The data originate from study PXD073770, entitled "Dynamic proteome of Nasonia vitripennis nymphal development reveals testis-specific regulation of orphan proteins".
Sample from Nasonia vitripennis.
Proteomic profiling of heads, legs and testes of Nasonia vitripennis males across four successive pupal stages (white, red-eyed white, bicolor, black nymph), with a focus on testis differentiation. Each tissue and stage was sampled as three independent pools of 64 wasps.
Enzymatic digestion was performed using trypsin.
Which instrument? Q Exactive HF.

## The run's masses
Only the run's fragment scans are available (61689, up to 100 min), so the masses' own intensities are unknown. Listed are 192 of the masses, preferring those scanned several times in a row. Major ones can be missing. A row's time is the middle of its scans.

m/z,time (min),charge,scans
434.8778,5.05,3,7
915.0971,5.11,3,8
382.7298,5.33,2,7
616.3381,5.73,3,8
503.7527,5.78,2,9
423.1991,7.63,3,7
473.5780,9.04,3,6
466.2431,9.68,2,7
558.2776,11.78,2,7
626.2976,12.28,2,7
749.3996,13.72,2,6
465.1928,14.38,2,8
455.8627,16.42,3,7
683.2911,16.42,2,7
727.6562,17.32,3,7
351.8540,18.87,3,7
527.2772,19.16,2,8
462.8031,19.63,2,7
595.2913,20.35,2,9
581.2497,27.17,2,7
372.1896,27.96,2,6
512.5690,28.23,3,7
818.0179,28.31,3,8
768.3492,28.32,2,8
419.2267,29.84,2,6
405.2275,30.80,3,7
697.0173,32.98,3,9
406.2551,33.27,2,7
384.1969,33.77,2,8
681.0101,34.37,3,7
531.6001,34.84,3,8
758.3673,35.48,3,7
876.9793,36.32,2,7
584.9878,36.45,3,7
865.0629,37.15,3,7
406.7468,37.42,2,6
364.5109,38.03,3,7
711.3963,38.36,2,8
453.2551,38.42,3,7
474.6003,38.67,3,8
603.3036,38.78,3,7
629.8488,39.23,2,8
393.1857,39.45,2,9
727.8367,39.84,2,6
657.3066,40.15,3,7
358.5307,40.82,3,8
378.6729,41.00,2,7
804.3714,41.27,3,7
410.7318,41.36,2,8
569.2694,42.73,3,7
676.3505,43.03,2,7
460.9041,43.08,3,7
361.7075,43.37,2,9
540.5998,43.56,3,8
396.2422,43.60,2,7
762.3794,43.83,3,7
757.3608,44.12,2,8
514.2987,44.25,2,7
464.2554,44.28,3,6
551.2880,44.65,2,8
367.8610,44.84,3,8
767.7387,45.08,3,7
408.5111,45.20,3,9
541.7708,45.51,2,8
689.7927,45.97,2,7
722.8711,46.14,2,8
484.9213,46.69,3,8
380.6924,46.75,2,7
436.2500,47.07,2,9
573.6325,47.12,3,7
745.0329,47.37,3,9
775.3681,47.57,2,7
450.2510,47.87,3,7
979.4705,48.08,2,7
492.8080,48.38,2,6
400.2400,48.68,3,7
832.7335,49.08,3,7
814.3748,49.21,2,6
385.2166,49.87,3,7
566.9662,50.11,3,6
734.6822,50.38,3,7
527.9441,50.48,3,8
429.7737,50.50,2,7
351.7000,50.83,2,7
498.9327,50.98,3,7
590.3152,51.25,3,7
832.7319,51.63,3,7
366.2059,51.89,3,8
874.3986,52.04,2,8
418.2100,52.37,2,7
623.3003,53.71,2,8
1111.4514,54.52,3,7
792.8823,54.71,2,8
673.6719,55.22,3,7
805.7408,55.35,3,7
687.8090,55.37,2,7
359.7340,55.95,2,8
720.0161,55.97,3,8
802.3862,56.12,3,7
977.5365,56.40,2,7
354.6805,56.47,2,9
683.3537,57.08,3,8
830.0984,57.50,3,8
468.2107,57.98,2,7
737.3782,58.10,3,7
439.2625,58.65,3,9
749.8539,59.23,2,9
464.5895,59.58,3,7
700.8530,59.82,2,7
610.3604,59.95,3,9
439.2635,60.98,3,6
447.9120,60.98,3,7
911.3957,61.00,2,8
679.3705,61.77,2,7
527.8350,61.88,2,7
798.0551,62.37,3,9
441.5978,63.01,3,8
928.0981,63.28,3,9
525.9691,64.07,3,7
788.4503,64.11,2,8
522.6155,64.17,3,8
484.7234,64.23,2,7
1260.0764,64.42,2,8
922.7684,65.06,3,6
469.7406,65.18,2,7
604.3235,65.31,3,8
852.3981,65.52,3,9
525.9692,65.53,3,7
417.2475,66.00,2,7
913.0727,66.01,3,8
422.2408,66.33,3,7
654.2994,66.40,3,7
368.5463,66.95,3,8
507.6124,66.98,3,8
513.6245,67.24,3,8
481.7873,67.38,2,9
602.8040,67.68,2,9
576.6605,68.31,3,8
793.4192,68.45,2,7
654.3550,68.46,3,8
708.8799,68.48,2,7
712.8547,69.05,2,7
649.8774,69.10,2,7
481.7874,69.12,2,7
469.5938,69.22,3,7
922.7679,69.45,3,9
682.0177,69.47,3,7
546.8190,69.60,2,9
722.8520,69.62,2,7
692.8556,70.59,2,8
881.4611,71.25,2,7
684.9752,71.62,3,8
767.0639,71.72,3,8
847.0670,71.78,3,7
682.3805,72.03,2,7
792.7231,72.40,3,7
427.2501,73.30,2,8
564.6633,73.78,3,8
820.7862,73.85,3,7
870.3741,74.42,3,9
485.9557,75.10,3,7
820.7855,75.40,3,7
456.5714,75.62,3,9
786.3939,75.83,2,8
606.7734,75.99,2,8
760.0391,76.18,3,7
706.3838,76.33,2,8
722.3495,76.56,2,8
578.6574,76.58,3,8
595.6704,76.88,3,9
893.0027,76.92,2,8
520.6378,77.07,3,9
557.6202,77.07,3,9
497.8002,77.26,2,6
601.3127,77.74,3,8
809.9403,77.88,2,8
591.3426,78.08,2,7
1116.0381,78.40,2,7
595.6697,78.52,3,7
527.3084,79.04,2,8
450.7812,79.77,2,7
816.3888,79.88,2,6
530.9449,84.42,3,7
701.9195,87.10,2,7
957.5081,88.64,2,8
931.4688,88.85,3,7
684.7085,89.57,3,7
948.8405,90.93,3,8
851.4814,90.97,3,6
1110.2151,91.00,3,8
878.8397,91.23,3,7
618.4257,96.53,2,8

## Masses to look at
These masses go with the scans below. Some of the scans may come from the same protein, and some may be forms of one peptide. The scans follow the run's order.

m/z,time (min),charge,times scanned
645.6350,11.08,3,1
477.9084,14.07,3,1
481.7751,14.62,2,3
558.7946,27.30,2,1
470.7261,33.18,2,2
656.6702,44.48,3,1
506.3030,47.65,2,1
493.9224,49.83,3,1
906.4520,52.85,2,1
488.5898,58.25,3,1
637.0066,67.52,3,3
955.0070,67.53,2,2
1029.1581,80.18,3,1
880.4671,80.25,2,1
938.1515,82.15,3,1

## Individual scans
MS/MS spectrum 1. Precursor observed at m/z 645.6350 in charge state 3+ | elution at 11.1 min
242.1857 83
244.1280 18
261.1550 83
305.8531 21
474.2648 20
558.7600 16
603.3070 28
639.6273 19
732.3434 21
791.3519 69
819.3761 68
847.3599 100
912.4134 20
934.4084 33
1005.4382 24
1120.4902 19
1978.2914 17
Fragment annotation:
ion	m/z
y_2+	261.1550
y_4+	474.2648
y_5+	603.3070
y_6+	732.3434
y_7+	819.3761
y_8+	934.4084
y_9+	1005.4382
y_15++	847.3599
b_2+	242.1857
b_10++	558.7600
y_2-NH3+	244.1280
parent-H2O+++	639.6273
Putative IDs:
- LKTDDKNDADSEENVNK: near certain, 99%
Protein: Uncharacterized protein (A0A7M7LJU2)

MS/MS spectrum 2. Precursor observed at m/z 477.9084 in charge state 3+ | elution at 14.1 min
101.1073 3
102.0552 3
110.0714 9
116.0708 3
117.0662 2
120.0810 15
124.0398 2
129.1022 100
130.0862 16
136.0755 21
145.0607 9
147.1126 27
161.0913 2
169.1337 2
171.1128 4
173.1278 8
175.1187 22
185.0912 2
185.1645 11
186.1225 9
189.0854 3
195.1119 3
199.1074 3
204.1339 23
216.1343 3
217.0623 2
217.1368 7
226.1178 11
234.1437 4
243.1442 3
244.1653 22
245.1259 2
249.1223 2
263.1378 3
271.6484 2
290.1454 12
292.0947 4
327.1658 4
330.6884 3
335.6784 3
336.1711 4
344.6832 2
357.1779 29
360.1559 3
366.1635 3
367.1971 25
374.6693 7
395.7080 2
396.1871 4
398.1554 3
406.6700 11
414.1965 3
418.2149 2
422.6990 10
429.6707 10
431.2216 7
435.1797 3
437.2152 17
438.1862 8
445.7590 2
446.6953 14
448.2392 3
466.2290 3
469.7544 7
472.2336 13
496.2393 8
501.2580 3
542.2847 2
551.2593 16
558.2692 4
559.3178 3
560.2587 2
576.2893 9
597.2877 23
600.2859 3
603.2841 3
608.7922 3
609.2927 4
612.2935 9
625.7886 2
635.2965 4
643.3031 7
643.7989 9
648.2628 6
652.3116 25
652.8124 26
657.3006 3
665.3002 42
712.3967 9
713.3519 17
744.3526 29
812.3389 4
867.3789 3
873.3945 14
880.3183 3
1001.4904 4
Fragment annotation:
ion	m/z
y_1+	147.1126
y_2+	204.1339
y_3+	367.1971
y_4+	496.2393
y_5+	597.2877
y_6+	744.3526
y_7+	873.3945
y_8+	1001.4904
y_9++	558.2692
y_10++	608.7922
y_11++	652.3116
b_2+	216.1343
b_4+	431.2216
b_5+	559.3178
b_6++	344.6832
b_7++	418.2149
b_11++	643.3031
y_1-H2O+	129.1022
y_1-NH3+	130.0862
y_2-H2O+	186.1225
y_5-H2O++	290.1454
y_10-NH3++	600.2859
y_11-NH3++	643.7989
b_2-NH3+	199.1074
b_4-NH3+	414.1965
b_5-NH3+	542.2847
b_5-NH3++	271.6484
b_6-H2O++	335.6784
b_6-NH3++	336.1711
a_1+	101.1073
parent-NH3+++	472.2336
Imm-E	102.0552
Imm-F	120.0810
Imm-Y	136.0755
y_10++ 13C	609.2927
y_11++ 13C	652.8124
Putative IDs:
- KSTNKEFTEYGK: near certain, 99%
Protein: Uncharacterized protein (A0A7M7LJU2)
Probably mixed in: SGM[Oxidation]NNFDR/2 at m/z 478.70, with b_2+ 145.0607, y_1+ 175.1187, b_3+ 292.0947, y_3+ 437.2152, y_4+ 551.2593, y_5+ 665.3002

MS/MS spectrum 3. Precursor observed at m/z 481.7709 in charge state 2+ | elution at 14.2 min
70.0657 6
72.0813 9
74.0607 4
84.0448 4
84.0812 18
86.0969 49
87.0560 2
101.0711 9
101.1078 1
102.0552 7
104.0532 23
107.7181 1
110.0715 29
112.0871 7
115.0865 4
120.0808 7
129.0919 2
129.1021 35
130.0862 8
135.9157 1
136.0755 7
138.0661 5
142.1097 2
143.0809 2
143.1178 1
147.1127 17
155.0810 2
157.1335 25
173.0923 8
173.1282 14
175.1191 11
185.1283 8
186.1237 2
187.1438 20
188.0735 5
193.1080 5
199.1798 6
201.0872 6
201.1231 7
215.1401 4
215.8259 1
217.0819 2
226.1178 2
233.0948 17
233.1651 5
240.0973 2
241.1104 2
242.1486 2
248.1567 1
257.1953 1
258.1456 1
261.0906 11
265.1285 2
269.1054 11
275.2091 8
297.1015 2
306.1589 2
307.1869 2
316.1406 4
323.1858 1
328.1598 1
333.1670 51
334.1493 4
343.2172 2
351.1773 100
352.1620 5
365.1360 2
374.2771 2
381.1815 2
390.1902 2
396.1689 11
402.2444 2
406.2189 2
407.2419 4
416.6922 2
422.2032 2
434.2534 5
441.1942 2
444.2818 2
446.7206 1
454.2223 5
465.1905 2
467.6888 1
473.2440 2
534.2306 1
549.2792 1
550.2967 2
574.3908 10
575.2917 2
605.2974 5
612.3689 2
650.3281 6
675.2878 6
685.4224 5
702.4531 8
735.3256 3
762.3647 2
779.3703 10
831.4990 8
Fragment annotation:
ion	m/z
y_1+	147.1127
y_2+	275.2091
y_3+	374.2771
y_5+	574.3908
y_6+	702.4531
y_7+	831.4990
b_2+	261.0906
y_1-H2O+	129.1021
y_1-NH3+	130.0862
y_2-H2O+	257.1953
y_6-NH3+	685.4224
y_6-NH3++	343.2172
y_7-H2O++	407.2419
a_2+	233.0948
Imm-V	72.0813
Imm-E-H2O	84.0448
Imm-K-NH3	84.0812
Imm-L/I	86.0969
Imm-Q	101.0711
Imm-K	101.1078
Imm-E	102.0552
Imm-M	104.0532
Putative IDs:
- MEQSLVKK: near certain, 99%
Protein: Uncharacterized protein (A0A7M7LJU2)
Probably mixed in: AIETDMRK/2 at m/z 482.25, with b_2+ 185.1283, y_3+ 434.2534, y_4+ 549.2792, y_5+ 650.3281, y_6+ 779.3703

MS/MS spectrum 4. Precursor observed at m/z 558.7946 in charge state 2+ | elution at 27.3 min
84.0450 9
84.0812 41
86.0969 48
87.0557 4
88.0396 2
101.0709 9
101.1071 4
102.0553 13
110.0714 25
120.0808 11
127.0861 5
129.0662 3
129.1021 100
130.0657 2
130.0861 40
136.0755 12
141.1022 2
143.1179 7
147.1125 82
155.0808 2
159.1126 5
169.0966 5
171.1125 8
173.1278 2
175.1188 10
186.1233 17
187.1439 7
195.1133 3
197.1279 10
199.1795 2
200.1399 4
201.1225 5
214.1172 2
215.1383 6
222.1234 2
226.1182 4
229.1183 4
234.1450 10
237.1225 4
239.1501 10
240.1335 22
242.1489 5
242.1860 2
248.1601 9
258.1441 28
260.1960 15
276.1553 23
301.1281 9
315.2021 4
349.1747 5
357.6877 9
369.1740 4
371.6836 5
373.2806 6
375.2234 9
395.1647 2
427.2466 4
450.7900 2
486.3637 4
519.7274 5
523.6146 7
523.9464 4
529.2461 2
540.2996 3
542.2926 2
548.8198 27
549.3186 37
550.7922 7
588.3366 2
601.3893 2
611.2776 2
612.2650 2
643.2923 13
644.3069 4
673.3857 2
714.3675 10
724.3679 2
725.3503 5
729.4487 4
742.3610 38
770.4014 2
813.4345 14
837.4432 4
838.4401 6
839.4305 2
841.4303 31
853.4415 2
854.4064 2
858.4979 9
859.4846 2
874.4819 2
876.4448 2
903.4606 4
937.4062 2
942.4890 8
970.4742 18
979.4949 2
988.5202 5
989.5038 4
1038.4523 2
Fragment annotation:
ion	m/z
y_1+	147.1125
y_2+	276.1553
y_3+	375.2234
y_5+	588.3366
y_7+	903.4606
b_4+	529.2461
b_5+	643.2923
b_6+	742.3610
b_6++	371.6836
b_7+	841.4303
b_8+	970.4742
y_1-H2O+	129.1021
y_1-NH3+	130.0861
y_2-H2O+	258.1441
a_6+	714.3675
a_7+	813.4345
Imm-E-H2O	84.0450
Imm-K-NH3	84.0812
Imm-N	87.0557
Imm-K	101.1071
Imm-E	102.0553
Putative IDs:
- GRWENVVEK: near certain, 99%
Protein: Uncharacterized protein (A0A7M7LJU2)

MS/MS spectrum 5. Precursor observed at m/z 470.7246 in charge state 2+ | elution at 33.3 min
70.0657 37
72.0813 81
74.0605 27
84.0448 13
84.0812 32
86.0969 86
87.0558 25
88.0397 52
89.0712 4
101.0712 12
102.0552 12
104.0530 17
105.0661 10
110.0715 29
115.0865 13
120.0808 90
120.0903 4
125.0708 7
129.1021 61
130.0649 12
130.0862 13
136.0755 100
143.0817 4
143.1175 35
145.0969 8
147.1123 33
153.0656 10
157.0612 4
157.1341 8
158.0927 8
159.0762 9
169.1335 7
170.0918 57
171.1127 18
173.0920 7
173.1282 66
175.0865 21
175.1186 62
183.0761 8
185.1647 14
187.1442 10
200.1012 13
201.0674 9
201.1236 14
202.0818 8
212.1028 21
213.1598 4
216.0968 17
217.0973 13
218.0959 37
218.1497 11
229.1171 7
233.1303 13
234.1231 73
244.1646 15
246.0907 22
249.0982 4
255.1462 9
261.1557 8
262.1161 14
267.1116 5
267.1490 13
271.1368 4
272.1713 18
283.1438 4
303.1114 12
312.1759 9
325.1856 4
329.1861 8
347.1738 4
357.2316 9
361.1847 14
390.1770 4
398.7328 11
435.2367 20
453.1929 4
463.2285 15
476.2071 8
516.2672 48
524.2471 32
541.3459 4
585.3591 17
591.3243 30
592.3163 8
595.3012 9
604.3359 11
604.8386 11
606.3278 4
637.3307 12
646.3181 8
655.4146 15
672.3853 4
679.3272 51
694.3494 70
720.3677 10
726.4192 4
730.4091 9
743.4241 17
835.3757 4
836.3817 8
Fragment annotation:
ion	m/z
y_1+	175.1186
y_2+	312.1759
y_4+	516.2672
y_5+	679.3272
b_2+	262.1161
y_1-NH3+	158.0927
a_1+	87.0558
a_2+	234.1231
Imm-H	110.0715
Imm-F	120.0808
Imm-Y	136.0755
Putative IDs:
- NFYGFHR: very likely, 90%
Protein: Uncharacterized protein (A0A7M7LJU2)

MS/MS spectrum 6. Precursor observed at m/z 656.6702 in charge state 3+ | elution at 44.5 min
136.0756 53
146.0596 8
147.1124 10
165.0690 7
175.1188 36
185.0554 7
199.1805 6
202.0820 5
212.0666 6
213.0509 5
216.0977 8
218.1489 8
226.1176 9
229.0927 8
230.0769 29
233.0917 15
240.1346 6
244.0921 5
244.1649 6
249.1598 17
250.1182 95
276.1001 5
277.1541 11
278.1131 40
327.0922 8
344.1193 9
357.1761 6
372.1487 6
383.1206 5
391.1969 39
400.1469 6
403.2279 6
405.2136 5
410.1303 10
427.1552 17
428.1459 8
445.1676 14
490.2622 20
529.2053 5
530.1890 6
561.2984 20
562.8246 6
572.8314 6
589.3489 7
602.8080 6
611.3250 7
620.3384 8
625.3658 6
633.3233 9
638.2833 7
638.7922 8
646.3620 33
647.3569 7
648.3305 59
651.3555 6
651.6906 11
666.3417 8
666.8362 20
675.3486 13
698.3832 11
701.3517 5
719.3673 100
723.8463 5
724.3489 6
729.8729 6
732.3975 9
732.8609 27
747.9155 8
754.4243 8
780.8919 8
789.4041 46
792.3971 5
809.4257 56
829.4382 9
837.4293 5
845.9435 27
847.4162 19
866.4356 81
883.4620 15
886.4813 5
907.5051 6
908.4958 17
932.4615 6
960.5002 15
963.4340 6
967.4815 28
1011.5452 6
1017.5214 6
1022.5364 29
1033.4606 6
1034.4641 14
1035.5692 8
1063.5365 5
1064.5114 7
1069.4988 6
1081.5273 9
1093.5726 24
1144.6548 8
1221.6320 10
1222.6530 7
Fragment annotation:
ion	m/z
y_1+	175.1188
y_6+	646.3620
y_7+	809.4257
y_7++	405.2136
y_8+	908.4958
y_9+	1022.5364
y_10+	1093.5726
y_11+	1221.6320
y_11++	611.3250
y_12++	675.3486
y_13++	732.8609
y_14++	789.4041
y_15++	845.9435
b_2+	278.1131
b_3+	391.1969
y_7-NH3+	792.3971
y_11-NH3++	602.8080
y_12-H2O++	666.3417
y_12-NH3++	666.8362
y_13-NH3++	724.3489
y_14-NH3++	780.8919
y_15-NH3++	837.4293
a_2+	250.1182
internal GSA	216.0977
internal DQ	244.0921
internal YI-CO	249.1598
internal YI	277.1541
internal LDQ	357.1761
internal DQQ	372.1487
Imm-Y	136.0756
Putative IDs:
- NYILDQQANVYGSAQKR: near certain, 99%
Protein: Uncharacterized protein (A0A7M7LJU2)
Probably mixed in: DNNTFASASLDR/2 at m/z 655.80, with b_2+ 230.0769, b_3+ 344.1193, y_3+ 403.2279, b_4+ 445.1676, y_4+ 490.2622, y_5+ 561.2984, y_6+ 648.3305, y_7+ 719.3673, y_8+ 866.4356, y_9+ 967.4815, y_10+ 1081.5273

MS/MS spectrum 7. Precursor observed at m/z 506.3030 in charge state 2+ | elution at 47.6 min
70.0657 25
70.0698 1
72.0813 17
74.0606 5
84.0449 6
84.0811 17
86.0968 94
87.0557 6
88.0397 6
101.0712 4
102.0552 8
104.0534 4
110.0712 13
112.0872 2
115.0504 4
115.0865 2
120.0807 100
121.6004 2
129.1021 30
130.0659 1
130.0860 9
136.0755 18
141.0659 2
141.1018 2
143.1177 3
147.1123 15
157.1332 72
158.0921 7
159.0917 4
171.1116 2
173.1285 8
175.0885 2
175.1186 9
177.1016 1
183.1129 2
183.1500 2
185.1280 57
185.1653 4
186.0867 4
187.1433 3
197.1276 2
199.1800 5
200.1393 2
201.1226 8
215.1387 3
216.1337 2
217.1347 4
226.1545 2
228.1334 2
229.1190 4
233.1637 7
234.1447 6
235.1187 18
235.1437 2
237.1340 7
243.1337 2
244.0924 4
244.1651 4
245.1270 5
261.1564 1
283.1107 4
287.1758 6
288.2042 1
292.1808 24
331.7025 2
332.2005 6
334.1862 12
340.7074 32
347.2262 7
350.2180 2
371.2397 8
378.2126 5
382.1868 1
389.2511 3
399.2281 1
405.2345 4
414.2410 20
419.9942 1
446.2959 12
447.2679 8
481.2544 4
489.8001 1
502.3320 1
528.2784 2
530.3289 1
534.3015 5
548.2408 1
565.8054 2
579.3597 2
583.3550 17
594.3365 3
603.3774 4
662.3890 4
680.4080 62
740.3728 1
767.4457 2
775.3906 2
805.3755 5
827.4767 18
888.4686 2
Fragment annotation:
ion	m/z
y_1+	147.1123
y_2+	234.1447
y_3+	347.2262
y_4+	446.2959
y_5+	583.3550
y_5++	292.1808
y_6+	680.4080
y_6++	340.7074
y_7+	827.4767
y_7++	414.2410
b_2+	185.1280
y_1-H2O+	129.1021
y_1-NH3+	130.0860
y_2-H2O+	216.1337
y_4-NH3++	215.1387
y_6-H2O++	331.7025
y_7-H2O++	405.2345
a_2+	157.1332
internal LS-CO	173.1285
internal LS-H2O	183.1129
internal LS	201.1226
internal FP-CO	217.1347
internal PH	235.1187
internal HV	237.1340
internal FP	245.1270
internal PHV	334.1862
internal HVL	350.2180
internal FPH	382.1868
internal PHVL	447.2679
internal FPHV	481.2544
internal PHVLS	534.3015
Imm-P	70.0657
Imm-V	72.0813
Imm-K-NH3	84.0811
Imm-L/I	86.0968
Imm-H	110.0712
Imm-F	120.0807
Putative IDs:
- ALFPHVLSK: near certain, 99%
Protein: Uncharacterized protein (A0A7M7LJU2)

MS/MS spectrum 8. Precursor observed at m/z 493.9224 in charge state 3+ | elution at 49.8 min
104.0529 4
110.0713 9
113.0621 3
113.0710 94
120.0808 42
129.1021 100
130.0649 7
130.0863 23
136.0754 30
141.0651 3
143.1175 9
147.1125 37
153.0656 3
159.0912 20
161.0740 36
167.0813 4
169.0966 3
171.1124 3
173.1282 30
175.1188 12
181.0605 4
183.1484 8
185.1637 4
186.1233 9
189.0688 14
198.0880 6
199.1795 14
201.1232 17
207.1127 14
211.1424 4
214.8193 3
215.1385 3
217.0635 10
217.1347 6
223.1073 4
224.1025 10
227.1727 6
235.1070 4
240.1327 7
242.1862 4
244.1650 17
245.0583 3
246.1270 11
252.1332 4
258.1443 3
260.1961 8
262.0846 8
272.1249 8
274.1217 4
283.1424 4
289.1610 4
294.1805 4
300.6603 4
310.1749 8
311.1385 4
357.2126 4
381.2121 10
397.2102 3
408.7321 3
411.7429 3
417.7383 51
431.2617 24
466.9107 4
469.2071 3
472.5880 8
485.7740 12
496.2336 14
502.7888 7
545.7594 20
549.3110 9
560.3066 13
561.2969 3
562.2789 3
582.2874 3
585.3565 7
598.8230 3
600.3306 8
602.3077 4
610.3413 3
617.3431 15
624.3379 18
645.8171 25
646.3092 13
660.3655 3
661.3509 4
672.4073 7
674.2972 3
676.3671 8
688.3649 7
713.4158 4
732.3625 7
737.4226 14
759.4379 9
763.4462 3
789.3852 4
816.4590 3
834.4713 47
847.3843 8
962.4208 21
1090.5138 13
Fragment annotation:
ion	m/z
y_1+	147.1125
y_2+	294.1805
y_3+	381.2121
y_4+	496.2336
y_5+	624.3379
y_6+	737.4226
y_7+	834.4713
y_7++	417.7383
y_9++	502.7888
y_10++	560.3066
b_2+	262.0846
y_1-H2O+	129.1021
y_1-NH3+	130.0863
y_7-H2O+	816.4590
y_7-H2O++	408.7321
b_2-CH4SO+	198.0880
b_2-NH3+	245.0583
b_6-CH4SO+	582.2874
parent-CH4SO+++	472.5880
internal VDG	272.1249
internal LKD	357.2126
internal PLKDSF	688.3649
Imm-M	104.0529
Imm-F	120.0808
Putative IDs:
- M[Oxidation]NVDGLPLKDSFK: near certain, 99%
Protein: Uncharacterized protein (A0A7M7LJU2)
Probably mixed in: GMSLKDDDWGNIK/3 at m/z 493.57, with b_2+ 189.0688, y_2+ 260.1961, y_4+ 431.2617, y_5+ 617.3431, y_6+ 732.3625, y_8+ 962.4208, y_9+ 1090.5138

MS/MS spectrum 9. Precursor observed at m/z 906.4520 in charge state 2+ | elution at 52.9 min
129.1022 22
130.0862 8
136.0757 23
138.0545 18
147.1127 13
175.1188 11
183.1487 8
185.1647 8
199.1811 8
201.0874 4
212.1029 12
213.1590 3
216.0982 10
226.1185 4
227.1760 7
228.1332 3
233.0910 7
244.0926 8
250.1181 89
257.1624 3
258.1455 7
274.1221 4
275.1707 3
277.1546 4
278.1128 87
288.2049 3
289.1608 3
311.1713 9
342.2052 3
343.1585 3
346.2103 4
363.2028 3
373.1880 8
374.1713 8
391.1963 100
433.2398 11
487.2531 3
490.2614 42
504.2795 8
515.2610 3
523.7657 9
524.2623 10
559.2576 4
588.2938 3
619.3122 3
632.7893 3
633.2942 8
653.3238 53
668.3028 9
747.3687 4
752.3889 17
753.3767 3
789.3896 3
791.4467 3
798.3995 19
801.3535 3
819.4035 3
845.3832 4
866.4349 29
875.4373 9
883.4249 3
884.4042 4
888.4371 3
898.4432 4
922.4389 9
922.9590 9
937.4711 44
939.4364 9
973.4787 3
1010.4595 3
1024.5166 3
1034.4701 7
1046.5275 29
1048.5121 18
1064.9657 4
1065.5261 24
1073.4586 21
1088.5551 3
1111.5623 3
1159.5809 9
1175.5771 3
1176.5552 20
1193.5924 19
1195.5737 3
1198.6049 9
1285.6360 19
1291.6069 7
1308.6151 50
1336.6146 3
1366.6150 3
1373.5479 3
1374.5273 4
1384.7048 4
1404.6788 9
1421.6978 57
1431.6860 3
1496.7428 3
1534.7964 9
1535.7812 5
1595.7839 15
Relative to scan 6, the neutral mass is about 156.10 Da lighter. The peaks in common include scan 6's b_2+ and b_3+. Shifted by that mass: scan 6's y_6+ to 490.2614 (y_5+ here), y_7+ to 653.3238 (y_6+ here), y_8+ to 752.3889 (y_7+ here), y_9+ to 866.4349 (y_8+ here), y_10+ to 937.4711 (y_9+ here).
Fragment annotation:
ion	m/z
y_1+	147.1127
y_2+	275.1707
y_3+	346.2103
y_4+	433.2398
y_5+	490.2614
y_6+	653.3238
y_7+	752.3889
y_8+	866.4349
y_9+	937.4711
y_10+	1065.5261
y_11+	1193.5924
y_12+	1308.6151
y_13+	1421.6978
y_14+	1534.7964
b_2+	278.1128
b_3+	391.1963
b_4+	504.2795
b_5+	619.3122
b_6+	747.3687
b_10+	1159.5809
y_1-H2O+	129.1022
y_1-NH3+	130.0862
y_2-H2O+	257.1624
y_2-NH3+	258.1455
y_10-NH3+	1048.5121
y_10-H2O++	524.2623
y_11-H2O+	1175.5771
y_11-NH3+	1176.5552
y_11-H2O++	588.2938
y_13-NH3+	1404.6788
b_3-H2O+	373.1880
b_3-NH3+	374.1713
b_4-NH3+	487.2531
a_2+	250.1181
a_3+	363.2028
internal IL-CO	199.1811
internal GSA	216.0982
internal IL	227.1760
internal DQ	244.0926
internal YI	277.1546
Imm-Y	136.0757
Putative IDs:
- NYILDQQANVYGSAQK: near certain, 99%
Protein: Uncharacterized protein (A0A7M7LJU2)

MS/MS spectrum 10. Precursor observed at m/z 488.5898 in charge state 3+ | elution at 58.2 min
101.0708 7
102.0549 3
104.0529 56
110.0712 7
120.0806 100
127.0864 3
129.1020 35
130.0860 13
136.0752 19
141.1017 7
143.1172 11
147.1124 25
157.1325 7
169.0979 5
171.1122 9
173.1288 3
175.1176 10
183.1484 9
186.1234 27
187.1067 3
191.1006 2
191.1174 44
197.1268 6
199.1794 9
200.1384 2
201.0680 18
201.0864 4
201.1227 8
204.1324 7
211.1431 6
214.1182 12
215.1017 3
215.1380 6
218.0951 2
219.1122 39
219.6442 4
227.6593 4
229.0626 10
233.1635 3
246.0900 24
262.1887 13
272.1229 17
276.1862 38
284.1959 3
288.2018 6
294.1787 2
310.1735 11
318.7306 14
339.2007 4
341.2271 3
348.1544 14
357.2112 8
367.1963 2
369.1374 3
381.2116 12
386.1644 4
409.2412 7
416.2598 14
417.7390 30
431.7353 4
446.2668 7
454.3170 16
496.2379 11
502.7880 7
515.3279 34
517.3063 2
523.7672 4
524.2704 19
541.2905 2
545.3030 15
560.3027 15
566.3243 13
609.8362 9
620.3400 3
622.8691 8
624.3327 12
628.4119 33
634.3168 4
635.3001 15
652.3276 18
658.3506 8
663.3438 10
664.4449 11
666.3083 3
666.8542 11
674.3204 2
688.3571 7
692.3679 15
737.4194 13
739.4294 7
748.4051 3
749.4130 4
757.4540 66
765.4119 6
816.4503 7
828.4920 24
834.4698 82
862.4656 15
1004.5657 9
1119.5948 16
Against scan 8, the neutral mass is about 16.00 Da lighter. Shared peaks include scan 8's y_3+, y_4+, y_5+, y_6+, y_7+, y_7++, y_9++ and y_10++. Moved by the same mass: scan 8's b_2+ to 246.0900.
Fragment annotation:
ion	m/z
y_1+	147.1124
y_2+	294.1787
y_3+	381.2116
y_4+	496.2379
y_5+	624.3327
y_6+	737.4194
y_7+	834.4698
y_7++	417.7390
y_9+	1004.5657
y_9++	502.7880
y_10+	1119.5948
y_10++	560.3027
y_11++	609.8362
y_12++	666.8542
b_2+	246.0900
y_1-H2O+	129.1020
y_1-NH3+	130.0860
y_7-H2O+	816.4503
y_12-NH3++	658.3506
b_2-NH3+	229.0626
a_2+	218.0951
internal VDG	272.1229
internal LKD	357.2112
internal NVDG	386.1644
Imm-M	104.0529
Imm-F	120.0806
Putative IDs:
- MNVDGLPLKDSFK: near certain, 99%
Protein: Uncharacterized protein (A0A7M7LJU2)

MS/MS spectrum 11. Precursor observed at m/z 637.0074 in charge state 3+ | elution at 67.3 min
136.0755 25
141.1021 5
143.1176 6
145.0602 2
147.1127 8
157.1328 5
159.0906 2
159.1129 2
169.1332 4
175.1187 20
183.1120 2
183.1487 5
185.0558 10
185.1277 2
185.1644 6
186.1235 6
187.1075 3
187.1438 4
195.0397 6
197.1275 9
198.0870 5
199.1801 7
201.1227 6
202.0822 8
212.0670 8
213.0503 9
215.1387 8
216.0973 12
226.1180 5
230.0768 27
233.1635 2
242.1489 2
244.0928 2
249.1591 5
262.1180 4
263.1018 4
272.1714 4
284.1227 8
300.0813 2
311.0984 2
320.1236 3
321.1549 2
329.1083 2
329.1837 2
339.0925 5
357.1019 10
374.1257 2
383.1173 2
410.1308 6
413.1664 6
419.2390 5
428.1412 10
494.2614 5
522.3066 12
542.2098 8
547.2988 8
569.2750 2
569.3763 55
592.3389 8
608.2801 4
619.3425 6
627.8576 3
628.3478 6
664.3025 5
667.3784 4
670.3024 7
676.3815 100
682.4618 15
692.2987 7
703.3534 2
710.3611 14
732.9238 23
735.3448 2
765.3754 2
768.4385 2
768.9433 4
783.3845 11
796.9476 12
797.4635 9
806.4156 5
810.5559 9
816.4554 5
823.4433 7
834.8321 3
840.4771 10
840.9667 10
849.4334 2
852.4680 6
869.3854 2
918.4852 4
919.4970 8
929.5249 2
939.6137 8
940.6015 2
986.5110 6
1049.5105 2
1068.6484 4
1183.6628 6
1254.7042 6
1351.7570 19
Fragment annotation:
ion	m/z
y_1+	175.1187
y_5+	569.3763
y_6+	682.4618
y_7+	810.5559
y_9+	1068.6484
y_10+	1183.6628
y_10++	592.3389
y_11+	1254.7042
y_11++	627.8576
y_12+	1351.7570
y_12++	676.3815
y_13++	732.9238
y_14++	768.4385
y_15++	796.9476
y_16++	840.4771
b_2+	230.0768
b_4+	374.1257
y_11-NH3++	619.3425
y_12-H2O++	667.3784
b_2-H2O+	212.0670
b_2-NH3+	213.0503
b_3-NH3+	300.0813
b_4-NH3+	357.1019
b_5-NH3+	428.1412
a_2+	202.0822
internal SG	145.0602
internal AL-CO	157.1328
internal AL	185.1277
internal SGA-H2O	198.0870
internal SGA	216.0973
internal GAL	242.1489
internal PAD	284.1227
internal SGAL	329.1837
internal PADE	413.1664
internal PADEE	542.2098
internal PADEEK	670.3024
y_14++ 13C	768.9433
Putative IDs:
- DNSGALPADEEKIPALLR: near certain, 99%
Protein: Uncharacterized protein (A0A7M7LJU2)

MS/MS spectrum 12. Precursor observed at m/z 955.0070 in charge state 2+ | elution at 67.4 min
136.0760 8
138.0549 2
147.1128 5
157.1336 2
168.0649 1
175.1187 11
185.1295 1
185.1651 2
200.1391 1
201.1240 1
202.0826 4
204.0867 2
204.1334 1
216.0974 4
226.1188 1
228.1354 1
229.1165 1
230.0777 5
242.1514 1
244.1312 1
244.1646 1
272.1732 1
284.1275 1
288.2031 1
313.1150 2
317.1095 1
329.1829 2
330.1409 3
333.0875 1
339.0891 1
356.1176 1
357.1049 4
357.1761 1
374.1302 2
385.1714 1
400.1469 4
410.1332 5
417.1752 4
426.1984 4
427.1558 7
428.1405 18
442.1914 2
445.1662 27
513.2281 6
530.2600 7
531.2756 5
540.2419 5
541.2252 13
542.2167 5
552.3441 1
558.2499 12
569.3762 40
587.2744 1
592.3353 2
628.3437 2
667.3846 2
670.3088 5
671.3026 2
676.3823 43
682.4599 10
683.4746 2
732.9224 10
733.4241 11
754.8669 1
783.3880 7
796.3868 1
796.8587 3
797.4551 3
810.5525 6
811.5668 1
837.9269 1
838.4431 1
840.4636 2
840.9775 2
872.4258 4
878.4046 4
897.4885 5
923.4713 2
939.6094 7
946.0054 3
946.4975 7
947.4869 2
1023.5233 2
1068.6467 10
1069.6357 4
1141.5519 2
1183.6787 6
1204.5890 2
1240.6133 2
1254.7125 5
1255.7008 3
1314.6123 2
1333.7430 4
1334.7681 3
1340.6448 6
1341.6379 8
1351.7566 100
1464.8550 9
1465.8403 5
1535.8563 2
The same neutral mass as scan 11, in a different charge state and at about the same time. Recurring here: that scan's y_9+, y_10+, y_10++, y_11+, y_12+, y_12++, y_13++ and y_16++.
Fragment annotation:
ion	m/z
y_1+	175.1187
y_2+	288.2031
y_5+	569.3762
y_6+	682.4599
y_7+	810.5525
y_8+	939.6094
y_9+	1068.6467
y_10+	1183.6787
y_10++	592.3353
y_11+	1254.7125
y_12+	1351.7566
y_12++	676.3823
y_13+	1464.8550
y_13++	732.9224
y_14+	1535.8563
y_16++	840.4636
y_17++	897.4885
b_2+	230.0777
b_3+	317.1095
b_4+	374.1302
b_5+	445.1662
b_6+	558.2499
b_13+	1340.6448
b_15++	754.8669
y_5-NH3+	552.3441
y_12-H2O+	1333.7430
y_12-H2O++	667.3846
b_4-H2O+	356.1176
b_4-NH3+	357.1049
b_5-H2O+	427.1558
b_5-NH3+	428.1405
b_6-H2O+	540.2419
b_6-NH3+	541.2252
a_2+	202.0826
a_5+	417.1752
a_6+	530.2600
parent-H2O++	946.0054
parent-NH3++	946.4975
internal AL-CO	157.1336
internal AL	185.1295
internal SGA	216.0974
internal GAL	242.1514
internal SGAL	329.1829
internal NSGA	330.1409
y_13++ 13C	733.4241
b_13+ 13C	1341.6379
Putative IDs:
- DNSGALPADEEKIPALLR: near certain, 99%
Protein: Uncharacterized protein (A0A7M7LJU2)

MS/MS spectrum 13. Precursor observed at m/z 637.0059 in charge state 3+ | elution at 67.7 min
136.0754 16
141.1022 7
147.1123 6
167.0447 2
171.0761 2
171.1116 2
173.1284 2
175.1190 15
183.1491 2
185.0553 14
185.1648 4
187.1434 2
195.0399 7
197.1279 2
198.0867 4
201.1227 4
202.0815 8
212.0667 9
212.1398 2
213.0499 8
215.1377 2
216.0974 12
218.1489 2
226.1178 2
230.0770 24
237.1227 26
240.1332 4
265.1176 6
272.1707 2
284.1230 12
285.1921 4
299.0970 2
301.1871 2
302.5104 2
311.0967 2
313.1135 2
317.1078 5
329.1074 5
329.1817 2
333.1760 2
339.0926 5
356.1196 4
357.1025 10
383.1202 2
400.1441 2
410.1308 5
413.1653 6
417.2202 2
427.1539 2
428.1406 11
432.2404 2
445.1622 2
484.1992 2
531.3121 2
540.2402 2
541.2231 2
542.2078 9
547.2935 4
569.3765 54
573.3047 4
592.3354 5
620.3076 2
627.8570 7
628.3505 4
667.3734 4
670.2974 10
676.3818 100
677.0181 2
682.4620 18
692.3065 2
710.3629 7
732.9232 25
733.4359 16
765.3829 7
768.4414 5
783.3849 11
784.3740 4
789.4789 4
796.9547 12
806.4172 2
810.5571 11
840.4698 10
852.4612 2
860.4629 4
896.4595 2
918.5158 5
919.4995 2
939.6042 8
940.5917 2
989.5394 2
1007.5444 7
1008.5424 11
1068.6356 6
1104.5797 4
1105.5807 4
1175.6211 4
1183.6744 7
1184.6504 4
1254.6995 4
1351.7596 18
The same neutral mass as scan 12, in a different charge state and at about the same time. The peaks in common include that scan's y_9+, y_10+, y_10++, y_11+, y_12+, y_12++, y_13++ and y_16++.
Fragment annotation:
ion	m/z
y_1+	175.1190
y_5+	569.3765
y_5++	285.1921
y_6+	682.4620
y_7+	810.5571
y_8+	939.6042
y_9+	1068.6356
y_10+	1183.6744
y_10++	592.3354
y_11+	1254.6995
y_11++	627.8570
y_12+	1351.7596
y_12++	676.3818
y_13++	732.9232
y_14++	768.4414
y_15++	796.9547
y_16++	840.4698
b_2+	230.0770
b_3+	317.1078
b_5+	445.1622
y_12-H2O++	667.3734
b_2-H2O+	212.0667
b_2-NH3+	213.0499
b_3-H2O+	299.0970
b_4-H2O+	356.1196
b_4-NH3+	357.1025
b_5-H2O+	427.1539
b_5-NH3+	428.1406
b_6-H2O+	540.2402
b_6-NH3+	541.2231
a_2+	202.0815
internal SGA-H2O	198.0867
internal SGA	216.0974
internal PAD	284.1230
internal SGAL	329.1817
internal PADE	413.1653
internal PADEE	542.2078
Putative IDs:
- DNSGALPADEEKIPALLR: near certain, 99%
Protein: Uncharacterized protein (A0A7M7LJU2)

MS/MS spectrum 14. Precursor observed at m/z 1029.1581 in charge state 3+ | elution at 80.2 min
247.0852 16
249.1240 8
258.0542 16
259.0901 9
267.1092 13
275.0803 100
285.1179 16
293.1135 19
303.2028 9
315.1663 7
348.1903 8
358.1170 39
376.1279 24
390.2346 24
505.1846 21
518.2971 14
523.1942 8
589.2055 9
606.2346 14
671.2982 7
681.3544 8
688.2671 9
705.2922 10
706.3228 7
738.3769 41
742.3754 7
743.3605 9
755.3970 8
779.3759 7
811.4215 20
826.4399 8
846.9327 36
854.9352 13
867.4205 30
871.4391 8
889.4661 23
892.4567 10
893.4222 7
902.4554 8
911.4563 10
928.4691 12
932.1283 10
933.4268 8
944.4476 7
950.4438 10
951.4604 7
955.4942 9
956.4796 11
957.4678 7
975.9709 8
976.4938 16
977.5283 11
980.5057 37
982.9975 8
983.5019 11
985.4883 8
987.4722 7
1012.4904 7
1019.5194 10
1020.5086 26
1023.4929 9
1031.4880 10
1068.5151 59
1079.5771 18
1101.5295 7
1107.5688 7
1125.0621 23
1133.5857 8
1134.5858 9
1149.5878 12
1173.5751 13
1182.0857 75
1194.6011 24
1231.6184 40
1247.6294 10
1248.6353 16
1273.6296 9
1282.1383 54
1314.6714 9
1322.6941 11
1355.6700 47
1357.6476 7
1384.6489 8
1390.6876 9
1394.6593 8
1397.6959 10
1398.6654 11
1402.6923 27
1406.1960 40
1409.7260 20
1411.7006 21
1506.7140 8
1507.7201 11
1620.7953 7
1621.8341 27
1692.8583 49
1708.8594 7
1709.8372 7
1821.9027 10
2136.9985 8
Fragment annotation:
ion	m/z
y_3+	303.2028
y_4+	390.2346
y_5+	518.2971
y_6+	681.3544
y_7+	738.3769
y_8+	867.4205
y_9+	980.5057
y_10+	1079.5771
y_11+	1194.6011
y_12+	1322.6941
y_13+	1409.7260
y_15+	1692.8583
y_15++	846.9327
y_16+	1821.9027
y_16++	911.4563
y_17++	975.9709
y_19++	1068.5151
y_20++	1125.0621
y_21++	1182.0857
y_22++	1231.6184
y_23++	1282.1383
y_24++	1355.6700
y_25++	1406.1960
b_2+	275.0803
b_3+	376.1279
b_4+	523.1942
b_8+	950.4438
y_16-H2O++	902.4554
y_18-NH3++	1031.4880
y_21-NH3++	1173.5751
y_23-NH3++	1273.6296
b_2-NH3+	258.0542
b_3-H2O+	358.1170
b_4-H2O+	505.1846
b_5-H2O+	606.2346
a_2+	247.0852
internal TF	249.1240
internal EE	259.0901
internal TVN	315.1663
internal FTV	348.1903
Putative IDs:
- NC[Carbamidomethyl]TFTVNLGQEEPWSKDVLEGYQSVGK: near certain, 99%
Protein: Uncharacterized protein (A0A7M7LJU2)

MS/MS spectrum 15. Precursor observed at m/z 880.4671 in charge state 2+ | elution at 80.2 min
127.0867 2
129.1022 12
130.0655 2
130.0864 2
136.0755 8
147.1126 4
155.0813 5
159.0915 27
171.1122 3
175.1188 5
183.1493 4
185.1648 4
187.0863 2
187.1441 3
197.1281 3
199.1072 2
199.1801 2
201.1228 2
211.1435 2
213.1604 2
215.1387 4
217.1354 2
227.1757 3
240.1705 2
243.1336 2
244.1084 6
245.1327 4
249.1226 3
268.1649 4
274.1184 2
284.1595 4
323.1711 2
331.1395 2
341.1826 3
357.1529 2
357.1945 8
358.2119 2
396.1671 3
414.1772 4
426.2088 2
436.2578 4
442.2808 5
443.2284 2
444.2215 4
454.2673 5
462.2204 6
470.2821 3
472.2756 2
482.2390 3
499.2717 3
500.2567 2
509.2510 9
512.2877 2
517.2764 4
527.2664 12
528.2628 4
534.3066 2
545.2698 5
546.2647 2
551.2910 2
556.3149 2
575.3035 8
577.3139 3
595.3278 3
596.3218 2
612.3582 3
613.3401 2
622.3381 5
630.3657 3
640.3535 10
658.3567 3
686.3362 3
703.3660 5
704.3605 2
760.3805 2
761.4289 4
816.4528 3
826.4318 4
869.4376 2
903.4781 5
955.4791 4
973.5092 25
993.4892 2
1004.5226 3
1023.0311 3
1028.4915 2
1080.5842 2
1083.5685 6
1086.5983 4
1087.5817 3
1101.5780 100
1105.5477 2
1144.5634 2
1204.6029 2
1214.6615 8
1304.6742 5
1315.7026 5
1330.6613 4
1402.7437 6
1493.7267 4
Fragment annotation:
ion	m/z
y_1+	147.1126
y_4+	462.2204
y_5+	575.3035
y_6+	703.3660
y_7+	816.4528
y_8+	903.4781
y_9+	1004.5226
y_10+	1101.5780
y_10++	551.2910
y_11+	1214.6615
y_12+	1315.7026
y_13+	1402.7437
b_2+	171.1122
b_3+	357.1945
b_4+	444.2215
b_5+	545.2698
b_6+	658.3567
y_1-H2O+	129.1022
y_1-NH3+	130.0864
y_6-NH3+	686.3362
y_10-H2O+	1083.5685
b_4-H2O+	426.2088
b_5-H2O+	527.2664
b_6-H2O+	640.3535
a_5+	517.2764
internal IP-CO	183.1493
internal TI-CO	187.1441
internal TI-H2O	197.1281
internal PT	199.1072
internal SL	201.1228
internal IP	211.1435
internal TI	215.1387
internal GW	244.1084
internal WS	274.1184
internal GWS	331.1395
Imm-W	159.0915
Putative IDs:
- LGWSTIPTSLQLGEEK isolated at M+1: near certain, 99%
Protein: Uncharacterized protein (A0A7M7LJU2)

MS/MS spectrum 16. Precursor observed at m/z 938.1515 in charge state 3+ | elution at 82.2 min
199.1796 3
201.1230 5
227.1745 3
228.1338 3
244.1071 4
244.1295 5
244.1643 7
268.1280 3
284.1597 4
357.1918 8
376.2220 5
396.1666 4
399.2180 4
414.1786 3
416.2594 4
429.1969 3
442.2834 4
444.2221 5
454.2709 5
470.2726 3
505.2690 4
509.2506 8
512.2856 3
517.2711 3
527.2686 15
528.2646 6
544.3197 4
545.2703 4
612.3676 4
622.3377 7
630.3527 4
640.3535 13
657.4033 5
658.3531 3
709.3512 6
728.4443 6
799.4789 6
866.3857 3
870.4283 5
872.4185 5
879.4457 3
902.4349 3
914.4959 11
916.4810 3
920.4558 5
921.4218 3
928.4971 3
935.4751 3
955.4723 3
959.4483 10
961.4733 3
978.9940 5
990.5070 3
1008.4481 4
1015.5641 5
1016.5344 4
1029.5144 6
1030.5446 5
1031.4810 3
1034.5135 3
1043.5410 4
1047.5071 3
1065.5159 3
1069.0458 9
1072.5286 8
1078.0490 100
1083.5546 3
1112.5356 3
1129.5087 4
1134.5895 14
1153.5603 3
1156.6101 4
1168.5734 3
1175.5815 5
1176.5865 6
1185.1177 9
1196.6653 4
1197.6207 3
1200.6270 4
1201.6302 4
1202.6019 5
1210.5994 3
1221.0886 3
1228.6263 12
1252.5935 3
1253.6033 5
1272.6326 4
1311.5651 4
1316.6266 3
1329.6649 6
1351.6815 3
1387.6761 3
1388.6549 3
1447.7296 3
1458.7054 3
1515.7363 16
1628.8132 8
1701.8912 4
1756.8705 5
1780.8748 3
Fragment annotation:
ion	m/z
y_4+	376.2220
y_7+	709.3512
y_8+	872.4185
y_9+	959.4483
y_10+	1072.5286
y_11+	1200.6270
y_12+	1329.6649
y_13+	1458.7054
y_14+	1515.7363
y_15+	1628.8132
y_16+	1756.8705
y_17++	935.4751
y_18++	978.9940
y_19++	1029.5144
y_20++	1078.0490
y_21++	1134.5895
y_22++	1185.1177
y_23++	1228.6263
b_3+	357.1918
b_4+	444.2221
b_5+	545.2703
b_6+	658.3531
y_2-NH3+	201.1230
y_5-H2O++	244.1295
y_16-NH3++	870.4283
y_20-H2O++	1069.0458
y_22-NH3++	1176.5865
b_6-H2O+	640.3535
b_19-H2O++	1043.5410
b_22-NH3++	1210.5994
internal GW	244.1071
internal LGEE	429.1969
y_11+ 13C	1201.6302
Putative IDs:
- LGWSTIPTSLQLGEEKLSYGFEGTAK: near certain, 99%
Protein: Uncharacterized protein (A0A7M7LJU2)

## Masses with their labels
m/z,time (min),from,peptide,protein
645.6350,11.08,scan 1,LKTDDKNDADSEENVNK,Uncharacterized protein (A0A7M7LJU2)
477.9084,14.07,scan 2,KSTNKEFTEYGK,Uncharacterized protein (A0A7M7LJU2)
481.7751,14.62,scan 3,MEQSLVKK,Uncharacterized protein (A0A7M7LJU2)
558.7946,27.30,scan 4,GRWENVVEK,Uncharacterized protein (A0A7M7LJU2)
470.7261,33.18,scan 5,NFYGFHR,Uncharacterized protein (A0A7M7LJU2)
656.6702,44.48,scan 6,NYILDQQANVYGSAQKR,Uncharacterized protein (A0A7M7LJU2)
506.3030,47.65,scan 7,ALFPHVLSK,Uncharacterized protein (A0A7M7LJU2)
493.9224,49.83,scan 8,M[Oxidation]NVDGLPLKDSFK,Uncharacterized protein (A0A7M7LJU2)
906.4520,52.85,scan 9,NYILDQQANVYGSAQK,Uncharacterized protein (A0A7M7LJU2)
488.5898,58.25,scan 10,MNVDGLPLKDSFK,Uncharacterized protein (A0A7M7LJU2)
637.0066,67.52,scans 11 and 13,DNSGALPADEEKIPALLR,Uncharacterized protein (A0A7M7LJU2)
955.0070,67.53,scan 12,DNSGALPADEEKIPALLR,Uncharacterized protein (A0A7M7LJU2)
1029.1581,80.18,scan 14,NC[Carbamidomethyl]TFTVNLGQEEPWSKDVLEGYQSVGK,Uncharacterized protein (A0A7M7LJU2)
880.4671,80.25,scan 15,LGWSTIPTSLQLGEEK isolated at M+1,Uncharacterized protein (A0A7M7LJU2)
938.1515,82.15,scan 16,LGWSTIPTSLQLGEEKLSYGFEGTAK,Uncharacterized protein (A0A7M7LJU2)

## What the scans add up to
- Scans 1, 2, 3, 4, 5, 6, 7, 8, 9, 10, 11, 12, 13, 14, 15 and 16: 13 peptides of Uncharacterized protein (A0A7M7LJU2). These scans cover residues 381-388, 398-414, 552-607, 653-688, 748-769, 787-803 and 807-813 of its 1183 residues.